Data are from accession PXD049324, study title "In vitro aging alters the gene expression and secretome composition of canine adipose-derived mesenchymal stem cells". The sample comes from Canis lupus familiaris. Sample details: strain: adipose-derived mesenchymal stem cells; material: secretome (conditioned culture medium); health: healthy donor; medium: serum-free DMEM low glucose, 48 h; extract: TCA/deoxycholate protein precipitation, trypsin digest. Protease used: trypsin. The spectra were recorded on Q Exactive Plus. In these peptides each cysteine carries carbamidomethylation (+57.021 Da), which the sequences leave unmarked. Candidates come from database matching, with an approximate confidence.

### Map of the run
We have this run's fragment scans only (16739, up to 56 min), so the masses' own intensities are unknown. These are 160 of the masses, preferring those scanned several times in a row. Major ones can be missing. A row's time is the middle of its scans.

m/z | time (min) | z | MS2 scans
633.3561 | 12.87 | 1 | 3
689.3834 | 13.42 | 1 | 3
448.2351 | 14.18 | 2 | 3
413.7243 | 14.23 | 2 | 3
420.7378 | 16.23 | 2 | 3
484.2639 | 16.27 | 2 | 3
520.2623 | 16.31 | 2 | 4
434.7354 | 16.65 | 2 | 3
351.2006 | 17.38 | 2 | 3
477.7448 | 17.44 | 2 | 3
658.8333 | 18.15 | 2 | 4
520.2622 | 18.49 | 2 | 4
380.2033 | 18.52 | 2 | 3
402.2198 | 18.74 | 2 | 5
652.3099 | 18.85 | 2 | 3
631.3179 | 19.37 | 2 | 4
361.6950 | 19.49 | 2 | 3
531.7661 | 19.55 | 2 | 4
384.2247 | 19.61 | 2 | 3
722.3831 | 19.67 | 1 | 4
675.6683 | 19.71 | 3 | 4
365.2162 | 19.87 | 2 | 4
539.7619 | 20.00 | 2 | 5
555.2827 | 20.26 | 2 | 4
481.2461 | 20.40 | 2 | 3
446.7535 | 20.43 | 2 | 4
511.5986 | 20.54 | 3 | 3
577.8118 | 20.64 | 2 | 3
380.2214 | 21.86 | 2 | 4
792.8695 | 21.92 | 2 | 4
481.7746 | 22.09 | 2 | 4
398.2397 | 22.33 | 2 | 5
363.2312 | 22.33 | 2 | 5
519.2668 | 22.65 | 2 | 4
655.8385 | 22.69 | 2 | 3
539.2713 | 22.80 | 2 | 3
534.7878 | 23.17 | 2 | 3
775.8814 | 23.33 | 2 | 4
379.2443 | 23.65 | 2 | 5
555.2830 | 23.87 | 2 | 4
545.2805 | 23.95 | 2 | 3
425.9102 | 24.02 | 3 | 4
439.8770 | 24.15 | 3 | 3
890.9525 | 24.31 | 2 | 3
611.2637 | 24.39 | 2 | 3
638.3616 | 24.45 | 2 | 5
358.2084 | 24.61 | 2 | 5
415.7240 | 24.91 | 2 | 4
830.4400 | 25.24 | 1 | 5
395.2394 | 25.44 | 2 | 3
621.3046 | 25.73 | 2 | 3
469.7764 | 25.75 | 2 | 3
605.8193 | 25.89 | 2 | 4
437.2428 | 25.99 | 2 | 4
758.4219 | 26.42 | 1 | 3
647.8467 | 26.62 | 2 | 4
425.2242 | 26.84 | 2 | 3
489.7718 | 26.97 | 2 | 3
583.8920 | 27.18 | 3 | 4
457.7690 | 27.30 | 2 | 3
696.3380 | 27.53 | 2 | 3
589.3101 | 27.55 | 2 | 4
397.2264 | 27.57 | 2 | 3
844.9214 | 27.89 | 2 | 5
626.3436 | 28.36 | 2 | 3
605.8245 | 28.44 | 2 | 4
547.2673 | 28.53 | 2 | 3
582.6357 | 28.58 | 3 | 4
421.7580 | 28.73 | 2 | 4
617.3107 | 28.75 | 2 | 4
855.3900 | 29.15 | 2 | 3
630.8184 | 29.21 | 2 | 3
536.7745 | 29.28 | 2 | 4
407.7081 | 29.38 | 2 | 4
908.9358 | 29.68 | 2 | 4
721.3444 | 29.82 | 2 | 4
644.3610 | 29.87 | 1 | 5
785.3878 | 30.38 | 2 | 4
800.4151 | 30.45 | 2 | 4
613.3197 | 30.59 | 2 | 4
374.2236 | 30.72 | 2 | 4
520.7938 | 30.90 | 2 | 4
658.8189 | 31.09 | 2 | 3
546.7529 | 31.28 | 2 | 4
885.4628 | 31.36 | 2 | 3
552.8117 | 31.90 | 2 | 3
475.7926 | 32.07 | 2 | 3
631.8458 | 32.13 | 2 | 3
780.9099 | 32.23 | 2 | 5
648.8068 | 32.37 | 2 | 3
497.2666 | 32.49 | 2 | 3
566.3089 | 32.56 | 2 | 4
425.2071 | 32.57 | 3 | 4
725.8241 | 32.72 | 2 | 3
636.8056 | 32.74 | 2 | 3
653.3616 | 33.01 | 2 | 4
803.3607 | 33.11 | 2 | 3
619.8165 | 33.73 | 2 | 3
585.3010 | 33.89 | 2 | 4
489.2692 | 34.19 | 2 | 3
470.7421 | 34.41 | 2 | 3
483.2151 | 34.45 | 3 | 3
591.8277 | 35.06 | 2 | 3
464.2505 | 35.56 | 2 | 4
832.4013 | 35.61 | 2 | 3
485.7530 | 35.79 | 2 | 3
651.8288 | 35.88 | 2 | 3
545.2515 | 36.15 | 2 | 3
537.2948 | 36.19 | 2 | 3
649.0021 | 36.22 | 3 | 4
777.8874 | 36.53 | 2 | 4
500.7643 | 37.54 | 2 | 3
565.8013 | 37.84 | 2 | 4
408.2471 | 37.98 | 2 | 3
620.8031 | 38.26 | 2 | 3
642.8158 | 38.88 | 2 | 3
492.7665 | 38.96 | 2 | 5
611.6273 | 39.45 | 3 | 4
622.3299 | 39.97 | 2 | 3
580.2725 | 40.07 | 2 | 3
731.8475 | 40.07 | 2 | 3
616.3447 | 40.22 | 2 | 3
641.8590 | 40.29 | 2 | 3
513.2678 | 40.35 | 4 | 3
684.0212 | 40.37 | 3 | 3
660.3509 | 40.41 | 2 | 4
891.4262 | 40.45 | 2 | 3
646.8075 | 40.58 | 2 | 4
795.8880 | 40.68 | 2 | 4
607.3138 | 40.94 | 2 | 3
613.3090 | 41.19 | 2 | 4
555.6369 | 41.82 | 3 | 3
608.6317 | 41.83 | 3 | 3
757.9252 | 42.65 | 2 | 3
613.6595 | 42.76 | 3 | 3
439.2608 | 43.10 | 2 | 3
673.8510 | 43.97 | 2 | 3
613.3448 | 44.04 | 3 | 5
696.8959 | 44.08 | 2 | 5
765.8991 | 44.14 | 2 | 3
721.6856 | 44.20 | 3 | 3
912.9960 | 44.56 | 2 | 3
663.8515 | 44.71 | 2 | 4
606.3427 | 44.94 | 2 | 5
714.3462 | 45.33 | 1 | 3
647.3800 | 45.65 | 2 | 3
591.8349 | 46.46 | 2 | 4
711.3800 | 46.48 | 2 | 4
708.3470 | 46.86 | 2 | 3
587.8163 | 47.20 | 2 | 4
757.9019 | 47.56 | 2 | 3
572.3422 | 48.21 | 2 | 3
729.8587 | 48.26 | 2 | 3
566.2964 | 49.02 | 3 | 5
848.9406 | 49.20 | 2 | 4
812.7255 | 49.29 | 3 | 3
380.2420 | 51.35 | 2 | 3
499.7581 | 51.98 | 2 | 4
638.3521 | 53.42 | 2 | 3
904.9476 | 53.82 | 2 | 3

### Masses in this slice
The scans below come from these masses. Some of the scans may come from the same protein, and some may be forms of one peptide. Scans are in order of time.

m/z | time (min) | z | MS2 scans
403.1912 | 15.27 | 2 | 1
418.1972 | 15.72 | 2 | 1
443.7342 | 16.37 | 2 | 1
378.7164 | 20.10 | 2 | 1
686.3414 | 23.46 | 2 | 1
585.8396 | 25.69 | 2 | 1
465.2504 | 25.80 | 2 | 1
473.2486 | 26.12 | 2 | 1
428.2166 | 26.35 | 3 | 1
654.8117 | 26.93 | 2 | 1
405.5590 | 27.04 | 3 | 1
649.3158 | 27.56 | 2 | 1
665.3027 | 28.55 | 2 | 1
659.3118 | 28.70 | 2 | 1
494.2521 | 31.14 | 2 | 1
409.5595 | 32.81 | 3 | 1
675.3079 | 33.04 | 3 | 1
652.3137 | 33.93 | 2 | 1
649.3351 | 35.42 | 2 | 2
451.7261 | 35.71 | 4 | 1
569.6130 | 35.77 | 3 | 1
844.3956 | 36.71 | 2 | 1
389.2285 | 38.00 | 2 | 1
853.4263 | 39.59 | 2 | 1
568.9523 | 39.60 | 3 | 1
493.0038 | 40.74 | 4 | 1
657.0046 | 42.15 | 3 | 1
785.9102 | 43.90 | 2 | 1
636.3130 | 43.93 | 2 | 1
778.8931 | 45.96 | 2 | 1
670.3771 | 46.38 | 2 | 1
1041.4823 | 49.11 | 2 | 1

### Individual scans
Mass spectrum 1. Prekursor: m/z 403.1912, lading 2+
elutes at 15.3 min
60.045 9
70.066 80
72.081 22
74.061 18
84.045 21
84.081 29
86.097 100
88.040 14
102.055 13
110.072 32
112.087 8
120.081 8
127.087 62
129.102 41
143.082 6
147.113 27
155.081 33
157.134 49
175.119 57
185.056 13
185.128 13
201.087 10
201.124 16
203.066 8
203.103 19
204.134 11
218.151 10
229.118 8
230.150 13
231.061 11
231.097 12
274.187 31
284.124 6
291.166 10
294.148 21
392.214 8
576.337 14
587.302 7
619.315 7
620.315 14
Peak labels: [(147.113, "y1"), (294.148, "y2"), (155.081, "b2"), (284.124, "b3"), (129.102, "y1-H2O"), (230.150, "y2-CH4SO"), (587.302, "y5-CH4SO"), (127.087, "a2"), (70.066, "imm(P)"), (84.045, "imm(E-H2O)"), (84.081, "imm(K-NH3)"), (86.097, "imm(L/I)"), (88.040, "imm(D)"), (102.055, "imm(E)")]
Likeliest peptide: GPEIDM[Oxidation]K
Confidence in the match: fairly high
Source protein: AHNAK nucleoprotein (AHNAK, A0A8C0MJ24)

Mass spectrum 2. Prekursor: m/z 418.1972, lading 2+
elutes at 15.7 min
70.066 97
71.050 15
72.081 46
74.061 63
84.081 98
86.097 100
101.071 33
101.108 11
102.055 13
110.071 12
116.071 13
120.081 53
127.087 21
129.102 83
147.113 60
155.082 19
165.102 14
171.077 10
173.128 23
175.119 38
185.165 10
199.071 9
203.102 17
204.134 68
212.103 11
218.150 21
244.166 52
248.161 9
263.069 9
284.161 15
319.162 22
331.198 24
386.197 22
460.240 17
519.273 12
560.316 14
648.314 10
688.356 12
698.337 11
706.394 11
Peak labels: [(147.113, "y1"), (244.166, "y2"), (331.198, "y3"), (460.240, "y4"), (688.356, "y6"), (263.069, "b2"), (129.102, "y1-H2O"), (199.071, "b2-CH4SO"), (386.197, "p-CH4SO 2+"), (70.066, "imm(P)"), (84.081, "imm(K-NH3)"), (86.097, "imm(L/I)"), (101.108, "imm(K)"), (102.055, "imm(E)")]
Likeliest peptide: M[Oxidation]DIESPK
Confidence in the match: high
Source protein: AHNAK nucleoprotein (AHNAK, A0A8C0MJ24)

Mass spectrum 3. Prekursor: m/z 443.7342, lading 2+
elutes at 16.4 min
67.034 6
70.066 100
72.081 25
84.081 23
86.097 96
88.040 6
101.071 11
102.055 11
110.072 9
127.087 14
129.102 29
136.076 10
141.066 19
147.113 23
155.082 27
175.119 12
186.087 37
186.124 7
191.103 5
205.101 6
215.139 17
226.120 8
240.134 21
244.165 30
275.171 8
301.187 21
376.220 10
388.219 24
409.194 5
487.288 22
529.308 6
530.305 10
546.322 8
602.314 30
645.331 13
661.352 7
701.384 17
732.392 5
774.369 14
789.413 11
Peak labels: [(147.113, "y1"), (244.165, "y2"), (301.187, "y3"), (388.219, "y4"), (487.288, "y5"), (602.314, "y6"), (701.384, "y7"), (186.087, "b2"), (129.102, "y1-H2O"), (127.087, "int GP-CO"), (155.082, "int GP"), (70.066, "imm(P)"), (72.081, "imm(V)"), (84.081, "imm(K-NH3)"), (88.040, "imm(D)")]
Likeliest peptide: ANVDVSGPK
Confidence in the match: high
Source protein: AHNAK nucleoprotein (AHNAK, A0A8C0MJ24)

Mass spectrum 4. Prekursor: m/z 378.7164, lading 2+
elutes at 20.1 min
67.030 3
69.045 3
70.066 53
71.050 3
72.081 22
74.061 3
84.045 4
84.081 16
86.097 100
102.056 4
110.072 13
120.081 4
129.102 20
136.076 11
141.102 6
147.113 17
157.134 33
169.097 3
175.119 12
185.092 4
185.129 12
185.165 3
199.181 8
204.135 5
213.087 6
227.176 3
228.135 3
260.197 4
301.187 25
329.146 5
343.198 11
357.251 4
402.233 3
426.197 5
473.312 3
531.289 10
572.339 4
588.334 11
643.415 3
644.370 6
Peak labels: [(147.113, "y1"), (260.197, "y2"), (473.312, "y4"), (588.334, "y5"), (343.198, "y6 2+"), (169.097, "b2"), (129.102, "y1-H2O"), (141.102, "a2"), (185.092, "int PD-CO"), (213.087, "int PD"), (228.135, "int NI"), (329.146, "int DVN"), (426.197, "int PDVN"), (70.066, "imm(P)"), (72.081, "imm(V)"), (84.081, "imm(K-NH3)"), (86.097, "imm(L/I)")]
Likeliest peptide: APDVNIK
Confidence in the match: fairly high
Source protein: AHNAK nucleoprotein (AHNAK, A0A8C0MJ24)

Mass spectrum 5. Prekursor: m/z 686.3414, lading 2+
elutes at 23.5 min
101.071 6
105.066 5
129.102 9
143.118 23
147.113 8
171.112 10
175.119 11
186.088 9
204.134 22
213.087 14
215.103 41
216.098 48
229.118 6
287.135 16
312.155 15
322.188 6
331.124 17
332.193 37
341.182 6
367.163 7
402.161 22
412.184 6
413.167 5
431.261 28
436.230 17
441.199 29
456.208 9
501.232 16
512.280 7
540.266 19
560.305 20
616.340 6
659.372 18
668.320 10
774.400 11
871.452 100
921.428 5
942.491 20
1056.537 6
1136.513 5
Peak labels: [(147.113, "y1"), (204.134, "y2"), (332.193, "y3"), (431.261, "y4"), (560.305, "y5"), (659.372, "y6"), (774.400, "y7"), (871.452, "y8"), (436.230, "y8 2+"), (942.491, "y9"), (1056.537, "y10"), (215.103, "b2"), (501.232, "b5"), (129.102, "y1-H2O"), (412.184, "b4-H2O"), (413.167, "b4-NH3"), (186.088, "int NA"), (213.087, "int PD"), (216.098, "int TN"), (229.118, "int VE"), (287.135, "int TNA"), (312.155, "int PDV"), (331.124, "int DTN"), (402.161, "int DTNA"), (441.199, "int PDVE"), (540.266, "int PDVEV"), (668.320, "int PDVEVQ"), (101.071, "imm(Q)")]
Likeliest peptide: VDTNAPDVEVQGK
Confidence in the match: high
Source protein: AHNAK nucleoprotein (AHNAK, A0A8C0MJ24)

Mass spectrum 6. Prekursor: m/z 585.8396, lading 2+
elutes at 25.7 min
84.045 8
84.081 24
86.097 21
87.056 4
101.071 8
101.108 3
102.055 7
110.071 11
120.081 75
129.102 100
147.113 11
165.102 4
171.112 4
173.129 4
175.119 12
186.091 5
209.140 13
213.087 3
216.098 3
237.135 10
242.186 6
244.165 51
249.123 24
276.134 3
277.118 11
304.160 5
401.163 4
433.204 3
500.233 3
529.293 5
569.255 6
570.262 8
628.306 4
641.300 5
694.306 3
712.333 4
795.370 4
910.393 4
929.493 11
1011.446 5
Peak labels: [(147.113, "y1"), (244.165, "y2"), (929.493, "y9"), (529.293, "y10 2+"), (242.186, "b2"), (129.102, "y1-H2O"), (84.081, "imm(K-NH3)"), (86.097, "imm(L/I)"), (101.108, "imm(K)")]
Likeliest peptide: IKGDLDVSVPK
Confidence in the match: very low
Competing matches: LKGEVDVSVPK (very low)
More than one sequence is compatible with the scan.

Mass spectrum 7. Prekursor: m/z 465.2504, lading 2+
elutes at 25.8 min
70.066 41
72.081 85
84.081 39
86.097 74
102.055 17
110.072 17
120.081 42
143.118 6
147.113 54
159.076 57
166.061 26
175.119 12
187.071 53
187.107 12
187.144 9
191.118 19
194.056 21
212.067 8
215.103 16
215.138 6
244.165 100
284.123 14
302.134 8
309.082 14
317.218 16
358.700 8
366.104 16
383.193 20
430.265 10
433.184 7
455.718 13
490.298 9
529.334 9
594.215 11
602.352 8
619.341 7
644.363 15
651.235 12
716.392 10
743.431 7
Peak labels: [(147.113, "y1"), (244.165, "y2"), (430.265, "y4"), (529.334, "y5"), (644.363, "y6"), (743.431, "y7"), (187.071, "b2"), (159.076, "a2"), (187.107, "int VS"), (215.103, "int VD"), (284.123, "int DVS-H2O"), (302.134, "int DVS"), (70.066, "imm(P)"), (72.081, "imm(V)"), (84.081, "imm(K-NH3)"), (102.055, "imm(E)")]
Likeliest peptide: GEVDVSVPK
Confidence in the match: high
Source protein: AHNAK nucleoprotein (AHNAK, A0A8C0MJ24)

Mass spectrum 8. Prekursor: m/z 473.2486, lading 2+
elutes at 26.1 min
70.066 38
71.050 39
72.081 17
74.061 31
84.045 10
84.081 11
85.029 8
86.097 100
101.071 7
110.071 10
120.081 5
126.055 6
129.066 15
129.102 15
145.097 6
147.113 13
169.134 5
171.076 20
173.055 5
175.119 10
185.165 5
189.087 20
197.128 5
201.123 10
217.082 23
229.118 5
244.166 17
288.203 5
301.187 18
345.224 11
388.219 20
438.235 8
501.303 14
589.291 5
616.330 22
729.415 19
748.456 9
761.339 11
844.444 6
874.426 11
Peak labels: [(147.113, "y1"), (244.166, "y2"), (301.187, "y3"), (388.219, "y4"), (501.303, "y5"), (616.330, "y6"), (729.415, "y7"), (844.444, "y8"), (217.082, "b2"), (129.102, "y1-H2O"), (74.061, "a1"), (189.087, "a2"), (201.123, "int IS"), (229.118, "int DI"), (70.066, "imm(P)"), (84.081, "imm(K-NH3)"), (86.097, "imm(L/I)")]
Likeliest peptide: TDIDISGPK
Confidence in the match: high
Source protein: AHNAK nucleoprotein (AHNAK, A0A8C0MJ24)

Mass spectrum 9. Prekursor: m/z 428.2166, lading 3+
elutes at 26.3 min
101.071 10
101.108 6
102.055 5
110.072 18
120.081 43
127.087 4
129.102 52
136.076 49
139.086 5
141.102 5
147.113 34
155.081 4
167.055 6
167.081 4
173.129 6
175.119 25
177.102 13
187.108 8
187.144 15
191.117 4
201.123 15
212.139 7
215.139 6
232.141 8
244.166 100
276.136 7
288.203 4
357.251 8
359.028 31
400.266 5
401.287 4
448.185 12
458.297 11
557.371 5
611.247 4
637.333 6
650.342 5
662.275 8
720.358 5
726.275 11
Peak labels: [(147.113, "y1"), (244.166, "y2"), (357.251, "y3"), (458.297, "y4"), (557.371, "y5"), (276.136, "b2"), (167.081, "b3 2+"), (448.185, "b4"), (611.247, "b5"), (726.275, "b6"), (129.102, "y1-H2O"), (212.139, "b2-CH4SO"), (662.275, "b6-CH4SO"), (173.129, "int VT-CO"), (187.144, "int TI-CO"), (201.123, "int VT"), (215.139, "int TI"), (101.108, "imm(K)"), (136.076, "imm(Y)")]
Likeliest peptide: M[Oxidation]KGDYDVTIPK
Confidence in the match: high
Source protein: AHNAK nucleoprotein (AHNAK, A0A8C0MJ24)

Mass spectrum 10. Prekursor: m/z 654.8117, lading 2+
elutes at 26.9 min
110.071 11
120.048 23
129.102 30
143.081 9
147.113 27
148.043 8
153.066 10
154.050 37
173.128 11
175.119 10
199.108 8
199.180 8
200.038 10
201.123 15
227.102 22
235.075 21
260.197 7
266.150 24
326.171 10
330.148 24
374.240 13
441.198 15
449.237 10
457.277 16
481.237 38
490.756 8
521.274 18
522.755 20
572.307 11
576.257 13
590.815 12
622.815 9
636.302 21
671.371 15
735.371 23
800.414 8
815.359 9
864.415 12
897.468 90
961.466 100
Peak labels: [(147.113, "y1"), (260.197, "y2"), (374.240, "y3"), (521.274, "y4"), (636.302, "y5"), (735.371, "y6"), (864.415, "y7"), (961.466, "y8"), (481.237, "y8 2+"), (201.123, "b2"), (129.102, "y1-H2O"), (457.277, "y4-CH4SO"), (572.307, "y5-CH4SO"), (671.371, "y6-CH4SO"), (800.414, "y7-CH4SO"), (897.468, "y8-CH4SO"), (449.237, "y8-CH4SO 2+"), (330.148, "b3-H2O"), (173.128, "a2"), (622.815, "p-CH4SO 2+"), (326.171, "int PEV"), (441.198, "int PEVD")]
Likeliest peptide: ISM[Oxidation]PEVDM[Oxidation]NLK
Confidence in the match: high
Source protein: AHNAK nucleoprotein (AHNAK, A0A8C0MJ24)

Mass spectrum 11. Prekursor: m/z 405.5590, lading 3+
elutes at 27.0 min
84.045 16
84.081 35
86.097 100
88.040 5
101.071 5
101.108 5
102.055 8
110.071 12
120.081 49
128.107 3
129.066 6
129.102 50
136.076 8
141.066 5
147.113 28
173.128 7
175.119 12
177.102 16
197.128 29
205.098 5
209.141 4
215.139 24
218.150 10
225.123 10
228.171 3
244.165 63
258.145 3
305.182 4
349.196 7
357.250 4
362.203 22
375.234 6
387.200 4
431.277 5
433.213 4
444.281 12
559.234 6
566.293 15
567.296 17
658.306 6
Peak labels: [(147.113, "y1"), (244.165, "y2"), (357.250, "y3"), (444.281, "y4"), (228.171, "b2"), (658.306, "b6"), (129.102, "y1-H2O"), (84.045, "imm(E-H2O)"), (84.081, "imm(K-NH3)"), (86.097, "imm(L/I)"), (88.040, "imm(D)"), (101.108, "imm(K)"), (102.055, "imm(E)")]
Likeliest peptide: VKEDADLSLPK
Confidence in the match: high
Source protein: AHNAK nucleoprotein (AHNAK, A0A8C0MJ24)

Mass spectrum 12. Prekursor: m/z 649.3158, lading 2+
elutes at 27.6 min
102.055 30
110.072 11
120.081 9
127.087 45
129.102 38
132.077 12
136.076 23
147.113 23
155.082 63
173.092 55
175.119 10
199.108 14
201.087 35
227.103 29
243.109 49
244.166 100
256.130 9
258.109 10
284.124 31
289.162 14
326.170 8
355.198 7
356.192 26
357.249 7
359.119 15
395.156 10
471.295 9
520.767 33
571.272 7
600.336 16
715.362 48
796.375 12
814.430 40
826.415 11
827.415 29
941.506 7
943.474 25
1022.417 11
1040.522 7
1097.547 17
Peak labels: [(147.113, "y1"), (244.166, "y2"), (357.249, "y3"), (471.295, "y4"), (600.336, "y5"), (715.362, "y6"), (814.430, "y7"), (943.474, "y8"), (1040.522, "y9"), (520.767, "y9 2+"), (1097.547, "y10"), (201.087, "b2"), (258.109, "b3"), (129.102, "y1-H2O"), (173.092, "a2"), (127.087, "int GP-CO"), (155.082, "int GP"), (199.108, "int PE-CO"), (227.103, "int PE"), (284.124, "int EGP"), (326.170, "int PEV"), (359.119, "int DEN"), (102.055, "imm(E)")]
Likeliest peptide: AEGPEVDENLPK
Confidence in the match: high
Source protein: AHNAK nucleoprotein (AHNAK, A0A8C0MJ24)

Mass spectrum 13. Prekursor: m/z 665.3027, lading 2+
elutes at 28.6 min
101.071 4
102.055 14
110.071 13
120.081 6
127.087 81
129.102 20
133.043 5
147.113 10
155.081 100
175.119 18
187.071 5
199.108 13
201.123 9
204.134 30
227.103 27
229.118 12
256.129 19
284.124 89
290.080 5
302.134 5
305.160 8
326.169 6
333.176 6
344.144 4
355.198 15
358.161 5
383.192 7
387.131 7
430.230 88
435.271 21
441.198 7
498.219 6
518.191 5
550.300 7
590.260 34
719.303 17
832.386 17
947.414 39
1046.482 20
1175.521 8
Peak labels: [(147.113, "y1"), (204.134, "y2"), (333.176, "y3"), (430.230, "y4"), (590.260, "y5"), (719.303, "y6"), (832.386, "y7"), (947.414, "y8"), (1046.482, "y9"), (1175.521, "y10"), (155.081, "b2"), (284.124, "b3"), (383.192, "b4"), (498.219, "b5"), (129.102, "y1-H2O"), (127.087, "a2"), (256.129, "a3"), (355.198, "a4"), (187.071, "int EG"), (199.108, "int PE-CO"), (201.123, "int EV-CO"), (227.103, "int PE"), (229.118, "int EV"), (290.080, "int EC"), (326.169, "int PEV"), (344.144, "int EVD"), (358.161, "int DIE"), (387.131, "int ECP"), (441.198, "int PEVD"), (518.191, "int DIEC"), (102.055, "imm(E)"), (133.043, "imm(C(cam))")]
Likeliest peptide: GPEVDIECPEGK
Confidence in the match: high
Source protein: AHNAK nucleoprotein (AHNAK, A0A8C0MJ24)

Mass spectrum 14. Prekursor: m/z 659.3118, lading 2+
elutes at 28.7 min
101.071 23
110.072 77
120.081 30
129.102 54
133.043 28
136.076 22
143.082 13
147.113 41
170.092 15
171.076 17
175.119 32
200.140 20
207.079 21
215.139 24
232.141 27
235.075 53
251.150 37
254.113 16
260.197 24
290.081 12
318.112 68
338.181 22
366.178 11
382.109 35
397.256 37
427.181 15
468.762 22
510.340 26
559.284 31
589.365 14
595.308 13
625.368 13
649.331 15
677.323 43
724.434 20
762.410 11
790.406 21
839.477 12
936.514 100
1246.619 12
Peak labels: [(147.113, "y1"), (260.197, "y2"), (397.256, "y3"), (510.340, "y4"), (625.368, "y5"), (724.434, "y6"), (936.514, "y8"), (468.762, "y8 2+"), (235.075, "b2"), (382.109, "b3"), (129.102, "y1-H2O"), (171.076, "b2-CH4SO"), (318.112, "b3-CH4SO"), (207.079, "a2"), (251.150, "int LH"), (366.178, "int DLH"), (427.181, "int PDVD"), (677.323, "int PDVDLH"), (110.072, "imm(H)")]
Likeliest peptide: M[Oxidation]SM[Oxidation]PDVDLHLK
Confidence in the match: high
Source protein: AHNAK nucleoprotein (AHNAK, A0A8C0MJ24)

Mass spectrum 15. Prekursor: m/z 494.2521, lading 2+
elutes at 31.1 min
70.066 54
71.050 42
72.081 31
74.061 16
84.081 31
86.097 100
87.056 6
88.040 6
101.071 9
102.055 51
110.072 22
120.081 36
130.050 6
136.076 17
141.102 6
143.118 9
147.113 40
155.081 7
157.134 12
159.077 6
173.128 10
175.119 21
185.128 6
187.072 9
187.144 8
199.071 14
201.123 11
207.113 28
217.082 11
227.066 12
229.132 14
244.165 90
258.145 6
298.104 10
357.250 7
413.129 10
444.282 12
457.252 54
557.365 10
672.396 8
Compared with scan 11, the neutral mass is about 227.17 Da lighter. Recurring here: scan 11's y1, y2, y3 and y4.
Peak labels: [(147.113, "y1"), (244.165, "y2"), (357.250, "y3"), (444.282, "y4"), (557.365, "y5"), (672.396, "y6"), (227.066, "b2-H2O"), (298.104, "b3-H2O"), (413.129, "b4-H2O"), (102.055, "a1"), (217.082, "a2"), (159.077, "int DA-CO"), (173.128, "int LS-CO"), (187.072, "int DA"), (201.123, "int LS"), (70.066, "imm(P)"), (84.081, "imm(K-NH3)"), (86.097, "imm(L/I)"), (88.040, "imm(D)")]
Likeliest peptide: EDADLSLPK
Confidence in the match: high
Source protein: AHNAK nucleoprotein (AHNAK, A0A8C0MJ24)

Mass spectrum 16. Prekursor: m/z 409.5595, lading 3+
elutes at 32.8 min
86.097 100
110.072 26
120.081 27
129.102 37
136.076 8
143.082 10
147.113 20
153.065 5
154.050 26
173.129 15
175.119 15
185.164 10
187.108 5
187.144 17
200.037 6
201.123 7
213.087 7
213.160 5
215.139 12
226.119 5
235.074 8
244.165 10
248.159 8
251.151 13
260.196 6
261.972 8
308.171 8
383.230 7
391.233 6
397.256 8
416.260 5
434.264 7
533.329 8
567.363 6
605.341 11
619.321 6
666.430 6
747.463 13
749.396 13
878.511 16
Peak labels: [(147.113, "y1"), (260.196, "y2"), (397.256, "y3"), (567.363, "y5"), (666.430, "y6"), (391.233, "y7 2+"), (878.511, "y8"), (201.123, "b2"), (129.102, "y1-H2O"), (173.129, "a2"), (213.087, "int PD"), (235.074, "int SM[Oxidation]"), (251.151, "int LH"), (308.171, "int GLH"), (619.321, "int PDVGLH"), (86.097, "imm(L/I)"), (110.072, "imm(H)")]
Likeliest peptide: ISM[Oxidation]PDVGLHLK at M+1
Confidence in the match: high
Source protein: AHNAK nucleoprotein (AHNAK, A0A8C0MJ24)

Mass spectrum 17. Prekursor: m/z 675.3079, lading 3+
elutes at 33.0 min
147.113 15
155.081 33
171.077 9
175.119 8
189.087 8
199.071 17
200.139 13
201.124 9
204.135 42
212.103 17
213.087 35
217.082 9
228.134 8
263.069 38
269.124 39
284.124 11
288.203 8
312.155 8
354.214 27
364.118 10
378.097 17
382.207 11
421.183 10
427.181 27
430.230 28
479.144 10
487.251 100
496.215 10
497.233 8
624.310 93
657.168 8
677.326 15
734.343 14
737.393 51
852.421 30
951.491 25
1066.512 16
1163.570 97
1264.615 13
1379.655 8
Peak labels: [(147.113, "y1"), (204.135, "y2"), (430.230, "y4"), (487.251, "y5"), (624.310, "y6"), (737.393, "y7"), (852.421, "y8"), (951.491, "y9"), (1066.512, "y10"), (1163.570, "y11"), (1264.615, "y12"), (1379.655, "y13"), (155.081, "b2"), (269.124, "b3"), (382.207, "b4"), (497.233, "b5"), (354.214, "a4"), (189.087, "int DT-CO"), (199.071, "int DT-H2O"), (200.139, "int NL-CO"), (212.103, "int PN"), (213.087, "int PD"), (217.082, "int DT"), (228.134, "int NL"), (263.069, "int DM[Oxidation]"), (284.124, "int GPE"), (312.155, "int PDV"), (364.118, "int M[Oxidation]DT"), (378.097, "int DM[Oxidation]D"), (421.183, "int HGPE"), (427.181, "int PDVD"), (479.144, "int DM[Oxidation]DT"), (677.326, "int PDVDIH")]
Likeliest peptide: GPNLDM[Oxidation]DTPDVDIHGPEGK at M+1
Confidence in the match: high
Source protein: AHNAK nucleoprotein (AHNAK, A0A8C0MJ24)

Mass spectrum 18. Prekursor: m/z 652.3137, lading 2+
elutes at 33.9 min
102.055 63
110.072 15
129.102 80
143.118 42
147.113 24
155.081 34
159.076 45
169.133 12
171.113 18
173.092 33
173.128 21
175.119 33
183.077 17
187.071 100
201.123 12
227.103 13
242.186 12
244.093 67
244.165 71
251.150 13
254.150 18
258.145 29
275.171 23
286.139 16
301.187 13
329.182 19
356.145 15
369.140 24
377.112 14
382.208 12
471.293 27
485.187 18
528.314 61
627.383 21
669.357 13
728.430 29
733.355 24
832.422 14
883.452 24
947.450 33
Peak labels: [(147.113, "y1"), (244.165, "y2"), (471.293, "y4"), (733.355, "y6"), (832.422, "y7"), (947.450, "y8"), (187.071, "b2"), (244.093, "b3"), (129.102, "y1-H2O"), (669.357, "y6-CH4SO"), (883.452, "y8-CH4SO"), (159.076, "a2"), (286.139, "int GLD"), (377.112, "int DM[Oxidation]N"), (102.055, "imm(E)")]
Likeliest peptide: GEGLDVDM[Oxidation]NLPK
Confidence in the match: high
Source protein: AHNAK nucleoprotein (AHNAK, A0A8C0MJ24)

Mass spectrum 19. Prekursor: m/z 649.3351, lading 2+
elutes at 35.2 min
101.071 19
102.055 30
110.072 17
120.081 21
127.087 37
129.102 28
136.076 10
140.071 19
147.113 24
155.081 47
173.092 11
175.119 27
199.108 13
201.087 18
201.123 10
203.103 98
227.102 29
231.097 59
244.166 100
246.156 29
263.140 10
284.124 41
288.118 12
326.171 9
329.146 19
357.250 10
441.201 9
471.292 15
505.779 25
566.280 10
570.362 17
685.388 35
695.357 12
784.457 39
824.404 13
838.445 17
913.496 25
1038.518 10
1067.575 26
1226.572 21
Peak labels: [(147.113, "y1"), (244.166, "y2"), (357.250, "y3"), (471.292, "y4"), (570.362, "y5"), (685.388, "y6"), (784.457, "y7"), (913.496, "y8"), (505.779, "y9 2+"), (1067.575, "y10"), (231.097, "b2"), (288.118, "b3"), (129.102, "y1-H2O"), (203.103, "a2"), (127.087, "int GP-CO"), (155.081, "int GP"), (199.108, "int PE-CO"), (227.102, "int PE"), (284.124, "int EGP"), (326.171, "int PEV"), (329.146, "int DVN"), (441.201, "int PEVD"), (102.055, "imm(E)")]
Likeliest peptide: TEGPEVDVNLPK
Confidence in the match: high
Source protein: AHNAK nucleoprotein (AHNAK, A0A8C0MJ24)

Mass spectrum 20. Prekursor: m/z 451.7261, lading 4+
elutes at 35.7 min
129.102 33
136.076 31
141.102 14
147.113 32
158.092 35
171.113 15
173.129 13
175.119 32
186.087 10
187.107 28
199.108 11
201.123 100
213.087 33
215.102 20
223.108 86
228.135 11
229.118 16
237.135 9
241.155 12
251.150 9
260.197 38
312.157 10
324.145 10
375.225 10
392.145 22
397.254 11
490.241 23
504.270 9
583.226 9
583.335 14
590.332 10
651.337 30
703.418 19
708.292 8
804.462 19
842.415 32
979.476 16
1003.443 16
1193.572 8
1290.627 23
Peak labels: [(147.113, "y1"), (260.197, "y2"), (397.254, "y3"), (583.335, "y4"), (842.415, "y7"), (979.476, "y8"), (490.241, "y8 2+"), (1193.572, "y10"), (1290.627, "y11"), (215.102, "b2"), (129.102, "y1-H2O"), (187.107, "a2"), (312.157, "int PDV")]
Likeliest peptide: VDINAPDVHGSDWHLK at M+1
Confidence in the match: high
Source protein: AHNAK nucleoprotein (AHNAK, A0A8C0MJ24)

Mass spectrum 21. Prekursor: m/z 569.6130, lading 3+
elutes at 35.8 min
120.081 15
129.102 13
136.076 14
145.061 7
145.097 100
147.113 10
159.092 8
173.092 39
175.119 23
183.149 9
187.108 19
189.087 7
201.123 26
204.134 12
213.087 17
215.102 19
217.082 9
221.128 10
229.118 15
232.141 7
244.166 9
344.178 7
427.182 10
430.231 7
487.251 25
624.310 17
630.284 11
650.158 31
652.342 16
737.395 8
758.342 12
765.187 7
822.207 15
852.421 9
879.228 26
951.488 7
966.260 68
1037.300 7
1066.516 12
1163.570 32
Peak labels: [(147.113, "y1"), (204.134, "y2"), (430.231, "y4"), (487.251, "y5"), (624.310, "y6"), (737.395, "y7"), (852.421, "y8"), (951.488, "y9"), (1066.516, "y10"), (1163.570, "y11"), (215.102, "b2"), (129.102, "y1-H2O"), (187.108, "a2"), (427.182, "int PDVD")]
Likeliest peptide: VDIDTPDVDIHGPEGK
Confidence in the match: high
Source protein: AHNAK nucleoprotein (AHNAK, A0A8C0MJ24)

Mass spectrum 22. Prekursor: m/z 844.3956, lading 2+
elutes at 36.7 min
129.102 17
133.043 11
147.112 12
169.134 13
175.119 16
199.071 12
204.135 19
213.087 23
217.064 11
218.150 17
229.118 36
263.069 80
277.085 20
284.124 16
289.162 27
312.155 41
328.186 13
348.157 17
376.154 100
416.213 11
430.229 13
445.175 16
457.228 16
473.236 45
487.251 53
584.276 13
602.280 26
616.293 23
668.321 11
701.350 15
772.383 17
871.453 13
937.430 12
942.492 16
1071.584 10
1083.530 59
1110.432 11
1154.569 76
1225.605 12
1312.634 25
Peak labels: [(147.112, "y1"), (218.150, "y2"), (430.229, "y4"), (487.251, "y5"), (616.293, "y6"), (942.492, "y9"), (1154.569, "y11"), (1225.605, "y12"), (1312.634, "y13"), (263.069, "b2"), (376.154, "b3"), (129.102, "y1-H2O"), (199.071, "b2-CH4SO"), (312.155, "b3-CH4SO"), (445.175, "b4-H2O"), (348.157, "a3"), (213.087, "int PD"), (229.118, "int DI"), (284.124, "int APD"), (668.321, "int PDVNIE")]
Likeliest peptide: M[Oxidation]DISAPDVNIEGPDAK
Confidence in the match: high
Source protein: AHNAK nucleoprotein (AHNAK, A0A8C0MJ24)

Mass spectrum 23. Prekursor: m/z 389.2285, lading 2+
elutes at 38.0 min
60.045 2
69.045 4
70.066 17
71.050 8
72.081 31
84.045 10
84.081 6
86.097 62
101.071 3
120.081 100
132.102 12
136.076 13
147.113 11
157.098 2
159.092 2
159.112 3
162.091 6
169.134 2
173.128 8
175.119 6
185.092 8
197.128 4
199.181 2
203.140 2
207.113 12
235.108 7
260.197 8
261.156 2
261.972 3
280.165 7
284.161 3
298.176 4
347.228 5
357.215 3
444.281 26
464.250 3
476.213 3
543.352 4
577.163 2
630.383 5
Peak labels: [(147.113, "y1"), (260.197, "y2"), (347.228, "y3"), (444.281, "y4"), (543.352, "y5"), (630.383, "y6"), (235.108, "b2"), (207.113, "a2"), (157.098, "int PS-CO"), (169.134, "int VP-CO"), (185.092, "int PS"), (197.128, "int VP"), (280.165, "int PSL-H2O"), (284.161, "int SVP"), (298.176, "int PSL"), (60.045, "imm(S)"), (70.066, "imm(P)"), (72.081, "imm(V)"), (84.081, "imm(K-NH3)"), (86.097, "imm(L/I)"), (120.081, "imm(F)")]
Likeliest peptide: FSVPSLK
Confidence in the match: high
Source protein: AHNAK nucleoprotein (AHNAK, A0A8C0MJ24)

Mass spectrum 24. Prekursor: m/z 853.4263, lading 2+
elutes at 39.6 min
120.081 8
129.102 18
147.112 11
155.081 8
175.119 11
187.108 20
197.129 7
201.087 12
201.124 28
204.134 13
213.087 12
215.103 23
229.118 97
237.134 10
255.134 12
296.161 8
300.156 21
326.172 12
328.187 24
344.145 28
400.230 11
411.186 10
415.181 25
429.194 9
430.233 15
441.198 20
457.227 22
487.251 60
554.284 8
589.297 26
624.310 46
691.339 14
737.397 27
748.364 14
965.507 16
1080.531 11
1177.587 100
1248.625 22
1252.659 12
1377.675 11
Peak labels: [(147.112, "y1"), (204.134, "y2"), (430.233, "y4"), (487.251, "y5"), (624.310, "y6"), (737.397, "y7"), (965.507, "y9"), (1080.531, "y10"), (1177.587, "y11"), (589.297, "y11 2+"), (1248.625, "y12"), (1377.675, "y13"), (229.118, "b2"), (328.187, "b3"), (457.227, "b4"), (129.102, "y1-H2O"), (187.108, "y2-NH3"), (201.124, "a2"), (155.081, "int GP"), (201.087, "int EA"), (213.087, "int PD"), (215.103, "int DV"), (300.156, "int VEA"), (326.172, "int PDI"), (344.145, "int DVE"), (415.181, "int DVEA"), (441.198, "int PDID"), (554.284, "int PDIDI"), (691.339, "int PDIDIH")]
Likeliest peptide: IDVEAPDIDIHGPEGK at M+1
Confidence in the match: high
Source protein: AHNAK nucleoprotein (AHNAK, A0A8C0MJ24)

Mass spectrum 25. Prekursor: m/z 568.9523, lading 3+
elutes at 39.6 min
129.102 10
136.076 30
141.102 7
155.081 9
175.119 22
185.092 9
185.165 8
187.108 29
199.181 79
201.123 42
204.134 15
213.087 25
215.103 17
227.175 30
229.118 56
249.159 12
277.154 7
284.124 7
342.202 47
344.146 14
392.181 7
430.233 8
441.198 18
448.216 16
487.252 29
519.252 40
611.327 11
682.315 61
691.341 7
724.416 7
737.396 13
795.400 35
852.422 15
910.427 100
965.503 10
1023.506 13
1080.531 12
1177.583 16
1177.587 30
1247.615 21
Peak labels: [(204.134, "y2"), (430.233, "y4"), (487.252, "y5"), (737.396, "y7"), (852.422, "y8"), (965.503, "y9"), (1080.531, "y10"), (1177.583, "y11"), (229.118, "b2"), (129.102, "y1-H2O"), (187.108, "y2-NH3"), (201.123, "a2"), (284.124, "int APD"), (344.146, "int DVE"), (441.198, "int PDID"), (691.341, "int PDIDIH")]
Likeliest peptide: IDVEAPDIDIHGPEGK
Confidence in the match: high
Source protein: AHNAK nucleoprotein (AHNAK, A0A8C0MJ24)
Likely co-fragmented peptide: LLDLYASGER (2+, m/z 568.80): y1 175.119, b2 227.175, b3 342.202, y4 448.216, y5 519.252, y6 682.315, y7 795.400, y8 910.427, y9 1023.506

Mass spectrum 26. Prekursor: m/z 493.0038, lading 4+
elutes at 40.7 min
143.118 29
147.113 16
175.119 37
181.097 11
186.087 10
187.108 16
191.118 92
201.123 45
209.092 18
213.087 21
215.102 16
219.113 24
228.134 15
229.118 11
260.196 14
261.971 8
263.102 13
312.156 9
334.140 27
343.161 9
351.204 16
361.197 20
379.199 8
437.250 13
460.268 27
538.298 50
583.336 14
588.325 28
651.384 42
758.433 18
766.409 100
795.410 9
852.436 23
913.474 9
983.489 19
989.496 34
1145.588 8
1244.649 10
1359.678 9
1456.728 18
Peak labels: [(147.113, "y1"), (260.196, "y2"), (583.336, "y4"), (795.410, "y6"), (852.436, "y7"), (989.496, "y8"), (1145.588, "y10"), (1244.649, "y11"), (1359.678, "y12"), (1456.728, "y13"), (215.102, "b2"), (187.108, "a2"), (312.156, "int PDV"), (343.161, "int DIN")]
Likeliest peptide: VDINAPDVGVHGPDWHLK
Confidence in the match: high
Source protein: AHNAK nucleoprotein (AHNAK, A0A8C0MJ24)

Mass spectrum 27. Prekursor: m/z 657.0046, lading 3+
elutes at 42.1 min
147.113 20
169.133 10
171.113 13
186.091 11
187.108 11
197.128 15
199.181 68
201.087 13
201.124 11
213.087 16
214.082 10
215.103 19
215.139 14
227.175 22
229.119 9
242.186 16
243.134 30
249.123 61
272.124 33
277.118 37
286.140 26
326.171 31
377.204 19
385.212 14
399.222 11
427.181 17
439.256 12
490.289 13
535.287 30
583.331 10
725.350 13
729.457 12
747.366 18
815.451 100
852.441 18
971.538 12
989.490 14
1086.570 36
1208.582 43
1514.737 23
The same neutral mass as scan 26, in a different charge state. Recurring here: that scan's b2, y1, y4, y7 and y8.
Peak labels: [(147.113, "y1"), (583.331, "y4"), (852.441, "y7"), (989.490, "y8"), (215.103, "b2"), (725.350, "b7"), (242.186, "y2-H2O"), (187.108, "a2")]
Likeliest peptide: VDINAPDVGVHGPDWHLK
Confidence in the match: fairly high
Source protein: AHNAK nucleoprotein (AHNAK, A0A8C0MJ24)
Likely co-fragmented peptide: IIDGVPVEITEK (2+, m/z 656.87): b2 227.175, y3 377.204, b4 399.222, y4 490.289, y7 815.451, y9 971.538, y10 1086.570

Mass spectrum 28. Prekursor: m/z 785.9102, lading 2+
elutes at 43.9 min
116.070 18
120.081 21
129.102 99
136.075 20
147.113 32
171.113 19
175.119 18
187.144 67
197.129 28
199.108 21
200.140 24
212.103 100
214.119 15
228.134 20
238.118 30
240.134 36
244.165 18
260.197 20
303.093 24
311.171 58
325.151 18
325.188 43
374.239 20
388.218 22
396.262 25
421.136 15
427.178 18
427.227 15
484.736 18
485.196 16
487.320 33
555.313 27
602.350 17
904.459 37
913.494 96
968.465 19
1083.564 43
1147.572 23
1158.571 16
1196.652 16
Peak labels: [(147.113, "y1"), (260.197, "y2"), (374.239, "y3"), (487.320, "y4"), (602.350, "y5"), (913.494, "y8"), (1147.572, "y10"), (197.129, "b2"), (311.171, "b3"), (129.102, "y1-H2O"), (1083.564, "y10-CH4SO"), (1196.652, "y11-CH4SO"), (325.188, "int PNI")]
Likeliest peptide: VPNISM[Oxidation]PDVDLNLK
Confidence in the match: high
Source protein: AHNAK nucleoprotein (AHNAK, A0A8C0MJ24)

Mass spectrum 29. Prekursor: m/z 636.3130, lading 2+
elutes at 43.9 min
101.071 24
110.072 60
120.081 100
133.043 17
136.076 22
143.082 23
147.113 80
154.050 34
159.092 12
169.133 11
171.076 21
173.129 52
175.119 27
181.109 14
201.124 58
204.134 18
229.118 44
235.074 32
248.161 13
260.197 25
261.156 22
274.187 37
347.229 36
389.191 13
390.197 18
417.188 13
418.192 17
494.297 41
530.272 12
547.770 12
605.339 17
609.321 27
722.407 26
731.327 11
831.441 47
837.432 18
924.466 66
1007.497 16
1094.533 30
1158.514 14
Peak labels: [(147.113, "y1"), (260.197, "y2"), (347.229, "y3"), (494.297, "y4"), (609.321, "y5"), (722.407, "y6"), (837.432, "y7"), (924.466, "y8"), (201.124, "b2"), (1094.533, "y10-CH4SO"), (173.129, "a2"), (229.118, "int DL"), (235.074, "int SM[Oxidation]"), (120.081, "imm(F)")]
Likeliest peptide: ISM[Oxidation]SDLDFSLK
Confidence in the match: high
Source protein: AHNAK nucleoprotein (AHNAK, A0A8C0MJ24)

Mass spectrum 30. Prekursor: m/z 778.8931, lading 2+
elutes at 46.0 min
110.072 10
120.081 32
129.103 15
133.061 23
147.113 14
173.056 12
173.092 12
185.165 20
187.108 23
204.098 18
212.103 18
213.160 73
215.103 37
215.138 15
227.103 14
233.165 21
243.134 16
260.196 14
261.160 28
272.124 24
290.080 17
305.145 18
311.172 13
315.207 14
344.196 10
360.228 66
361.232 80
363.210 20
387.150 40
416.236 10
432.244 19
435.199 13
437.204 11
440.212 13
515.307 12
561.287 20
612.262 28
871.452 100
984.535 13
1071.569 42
Peak labels: [(147.113, "y1"), (260.196, "y2"), (432.244, "y4"), (561.287, "y5"), (871.452, "y8"), (984.535, "y9"), (1071.569, "y10"), (173.056, "b2"), (272.124, "b3"), (387.150, "b4"), (129.103, "y1-H2O"), (311.172, "int PNV"), (440.212, "int PNVE"), (612.262, "int PNVEGD")]
Likeliest peptide: GDVDVSLPNVEGDLK
Confidence in the match: high
Source protein: AHNAK nucleoprotein (AHNAK, A0A8C0MJ24)

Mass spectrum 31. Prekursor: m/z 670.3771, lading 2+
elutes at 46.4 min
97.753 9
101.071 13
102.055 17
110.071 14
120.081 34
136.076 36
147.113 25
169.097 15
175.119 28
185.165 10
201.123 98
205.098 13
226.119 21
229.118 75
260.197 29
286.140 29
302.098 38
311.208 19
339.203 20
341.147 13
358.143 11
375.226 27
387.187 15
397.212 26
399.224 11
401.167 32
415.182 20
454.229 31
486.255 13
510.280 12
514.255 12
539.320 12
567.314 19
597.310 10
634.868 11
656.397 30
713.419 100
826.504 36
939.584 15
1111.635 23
Peak labels: [(147.113, "y1"), (260.197, "y2"), (375.226, "y3"), (656.397, "y6"), (713.419, "y7"), (826.504, "y8"), (939.584, "y9"), (1111.635, "y11"), (229.118, "b2"), (286.140, "b3"), (401.167, "b4"), (514.255, "b5"), (201.123, "a2"), (486.255, "a5"), (169.097, "int PA"), (226.119, "int GPA"), (302.098, "int EGD"), (339.203, "int IGPA"), (399.224, "int GDLI"), (415.182, "int EGDL"), (102.055, "imm(E)")]
Likeliest peptide: VEGDLIGPAIDIK
Confidence in the match: high
Source protein: AHNAK nucleoprotein (AHNAK, A0A8C0MJ24)

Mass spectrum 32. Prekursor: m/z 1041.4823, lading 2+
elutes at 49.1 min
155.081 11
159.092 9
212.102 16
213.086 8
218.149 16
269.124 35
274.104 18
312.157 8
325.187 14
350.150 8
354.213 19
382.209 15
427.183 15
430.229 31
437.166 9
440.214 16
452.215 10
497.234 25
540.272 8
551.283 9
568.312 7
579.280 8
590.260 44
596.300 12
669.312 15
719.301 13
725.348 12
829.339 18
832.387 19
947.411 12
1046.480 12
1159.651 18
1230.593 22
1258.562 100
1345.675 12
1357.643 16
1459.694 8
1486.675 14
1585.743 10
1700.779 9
Peak labels: [(218.149, "y2"), (430.229, "y4"), (590.260, "y5"), (719.301, "y6"), (832.387, "y7"), (947.411, "y8"), (1046.480, "y9"), (1258.562, "y11"), (1357.643, "y12"), (1486.675, "y13"), (1585.743, "y14"), (1700.779, "y15"), (155.081, "b2"), (269.124, "b3"), (382.209, "b4"), (497.234, "b5"), (596.300, "b6"), (725.348, "b7"), (579.280, "b6-NH3"), (1345.675, "b13-H2O"), (354.213, "a4"), (568.312, "a6"), (212.102, "int PN"), (213.086, "int PD"), (312.157, "int VPD"), (325.187, "int PNL"), (427.183, "int PDVD"), (440.214, "int PNLD"), (669.312, "int PDVDLE")]
Likeliest peptide: GPNLDVEVPDVDLECPDAK
Confidence in the match: fairly high
Source protein: AHNAK nucleoprotein (AHNAK, A0A8C0MJ24)

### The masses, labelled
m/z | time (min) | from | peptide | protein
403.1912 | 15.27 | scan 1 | GPEIDM[Oxidation]K | AHNAK
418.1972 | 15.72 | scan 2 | M[Oxidation]DIESPK | AHNAK
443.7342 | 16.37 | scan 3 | ANVDVSGPK | AHNAK
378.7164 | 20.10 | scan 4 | APDVNIK | AHNAK
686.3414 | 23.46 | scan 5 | VDTNAPDVEVQGK | AHNAK
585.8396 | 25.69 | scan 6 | IKGDLDVSVPK (only a guess) | -
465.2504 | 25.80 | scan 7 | GEVDVSVPK | AHNAK
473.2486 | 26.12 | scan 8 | TDIDISGPK | AHNAK
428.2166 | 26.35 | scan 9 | M[Oxidation]KGDYDVTIPK | AHNAK
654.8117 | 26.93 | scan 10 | ISM[Oxidation]PEVDM[Oxidation]NLK | AHNAK
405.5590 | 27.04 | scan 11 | VKEDADLSLPK | AHNAK
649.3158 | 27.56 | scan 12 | AEGPEVDENLPK | AHNAK
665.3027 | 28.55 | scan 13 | GPEVDIECPEGK | AHNAK
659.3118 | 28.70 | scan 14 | M[Oxidation]SM[Oxidation]PDVDLHLK | AHNAK
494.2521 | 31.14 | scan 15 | EDADLSLPK | AHNAK
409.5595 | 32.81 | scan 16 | ISM[Oxidation]PDVGLHLK at M+1 | AHNAK
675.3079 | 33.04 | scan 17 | GPNLDM[Oxidation]DTPDVDIHGPEGK at M+1 | AHNAK
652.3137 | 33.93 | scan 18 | GEGLDVDM[Oxidation]NLPK | AHNAK
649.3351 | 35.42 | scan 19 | TEGPEVDVNLPK | AHNAK
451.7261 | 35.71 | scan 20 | VDINAPDVHGSDWHLK at M+1 | AHNAK
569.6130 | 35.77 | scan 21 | VDIDTPDVDIHGPEGK | AHNAK
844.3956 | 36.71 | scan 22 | M[Oxidation]DISAPDVNIEGPDAK | AHNAK
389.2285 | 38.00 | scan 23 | FSVPSLK | AHNAK
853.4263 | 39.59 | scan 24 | IDVEAPDIDIHGPEGK at M+1 | AHNAK
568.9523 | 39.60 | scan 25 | IDVEAPDIDIHGPEGK | AHNAK
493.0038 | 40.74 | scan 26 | VDINAPDVGVHGPDWHLK | AHNAK
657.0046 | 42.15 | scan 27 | VDINAPDVGVHGPDWHLK | AHNAK
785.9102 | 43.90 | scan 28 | VPNISM[Oxidation]PDVDLNLK | AHNAK
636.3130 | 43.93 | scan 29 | ISM[Oxidation]SDLDFSLK | AHNAK
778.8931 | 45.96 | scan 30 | GDVDVSLPNVEGDLK | AHNAK
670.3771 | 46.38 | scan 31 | VEGDLIGPAIDIK | AHNAK
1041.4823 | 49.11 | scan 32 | GPNLDVEVPDVDLECPDAK | AHNAK

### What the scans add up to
- Scans 1, 2, 3, 4, 5, 7, 8, 9, 10, 11, 12, 13, 14, 15, 16, 17, 18, 19, 20, 21, 22, 23, 24, 25, 26, 27, 28, 29, 30, 31 and 32: 29 peptides of AHNAK nucleoprotein (AHNAK, A0A8C0MJ24). These scans cover residues 1126-1144, 1187-1197, 1401-1409, 1443-1453, 1457-1467, 1484-1501, 1602-1608, 1811-1829, 1921-1932, 1991-1999, 2700-2713, 2734-2740, 2744-2759, 2775-2786, 3101-3115, 3382-3397, 3507-3519, 3632-3638, 3818-3830, 4337-4361, 4379-4389, 4507-4517, 4595-4605, 4612-4623, 4679-4697 and 5059-5074 of its 6134 residues.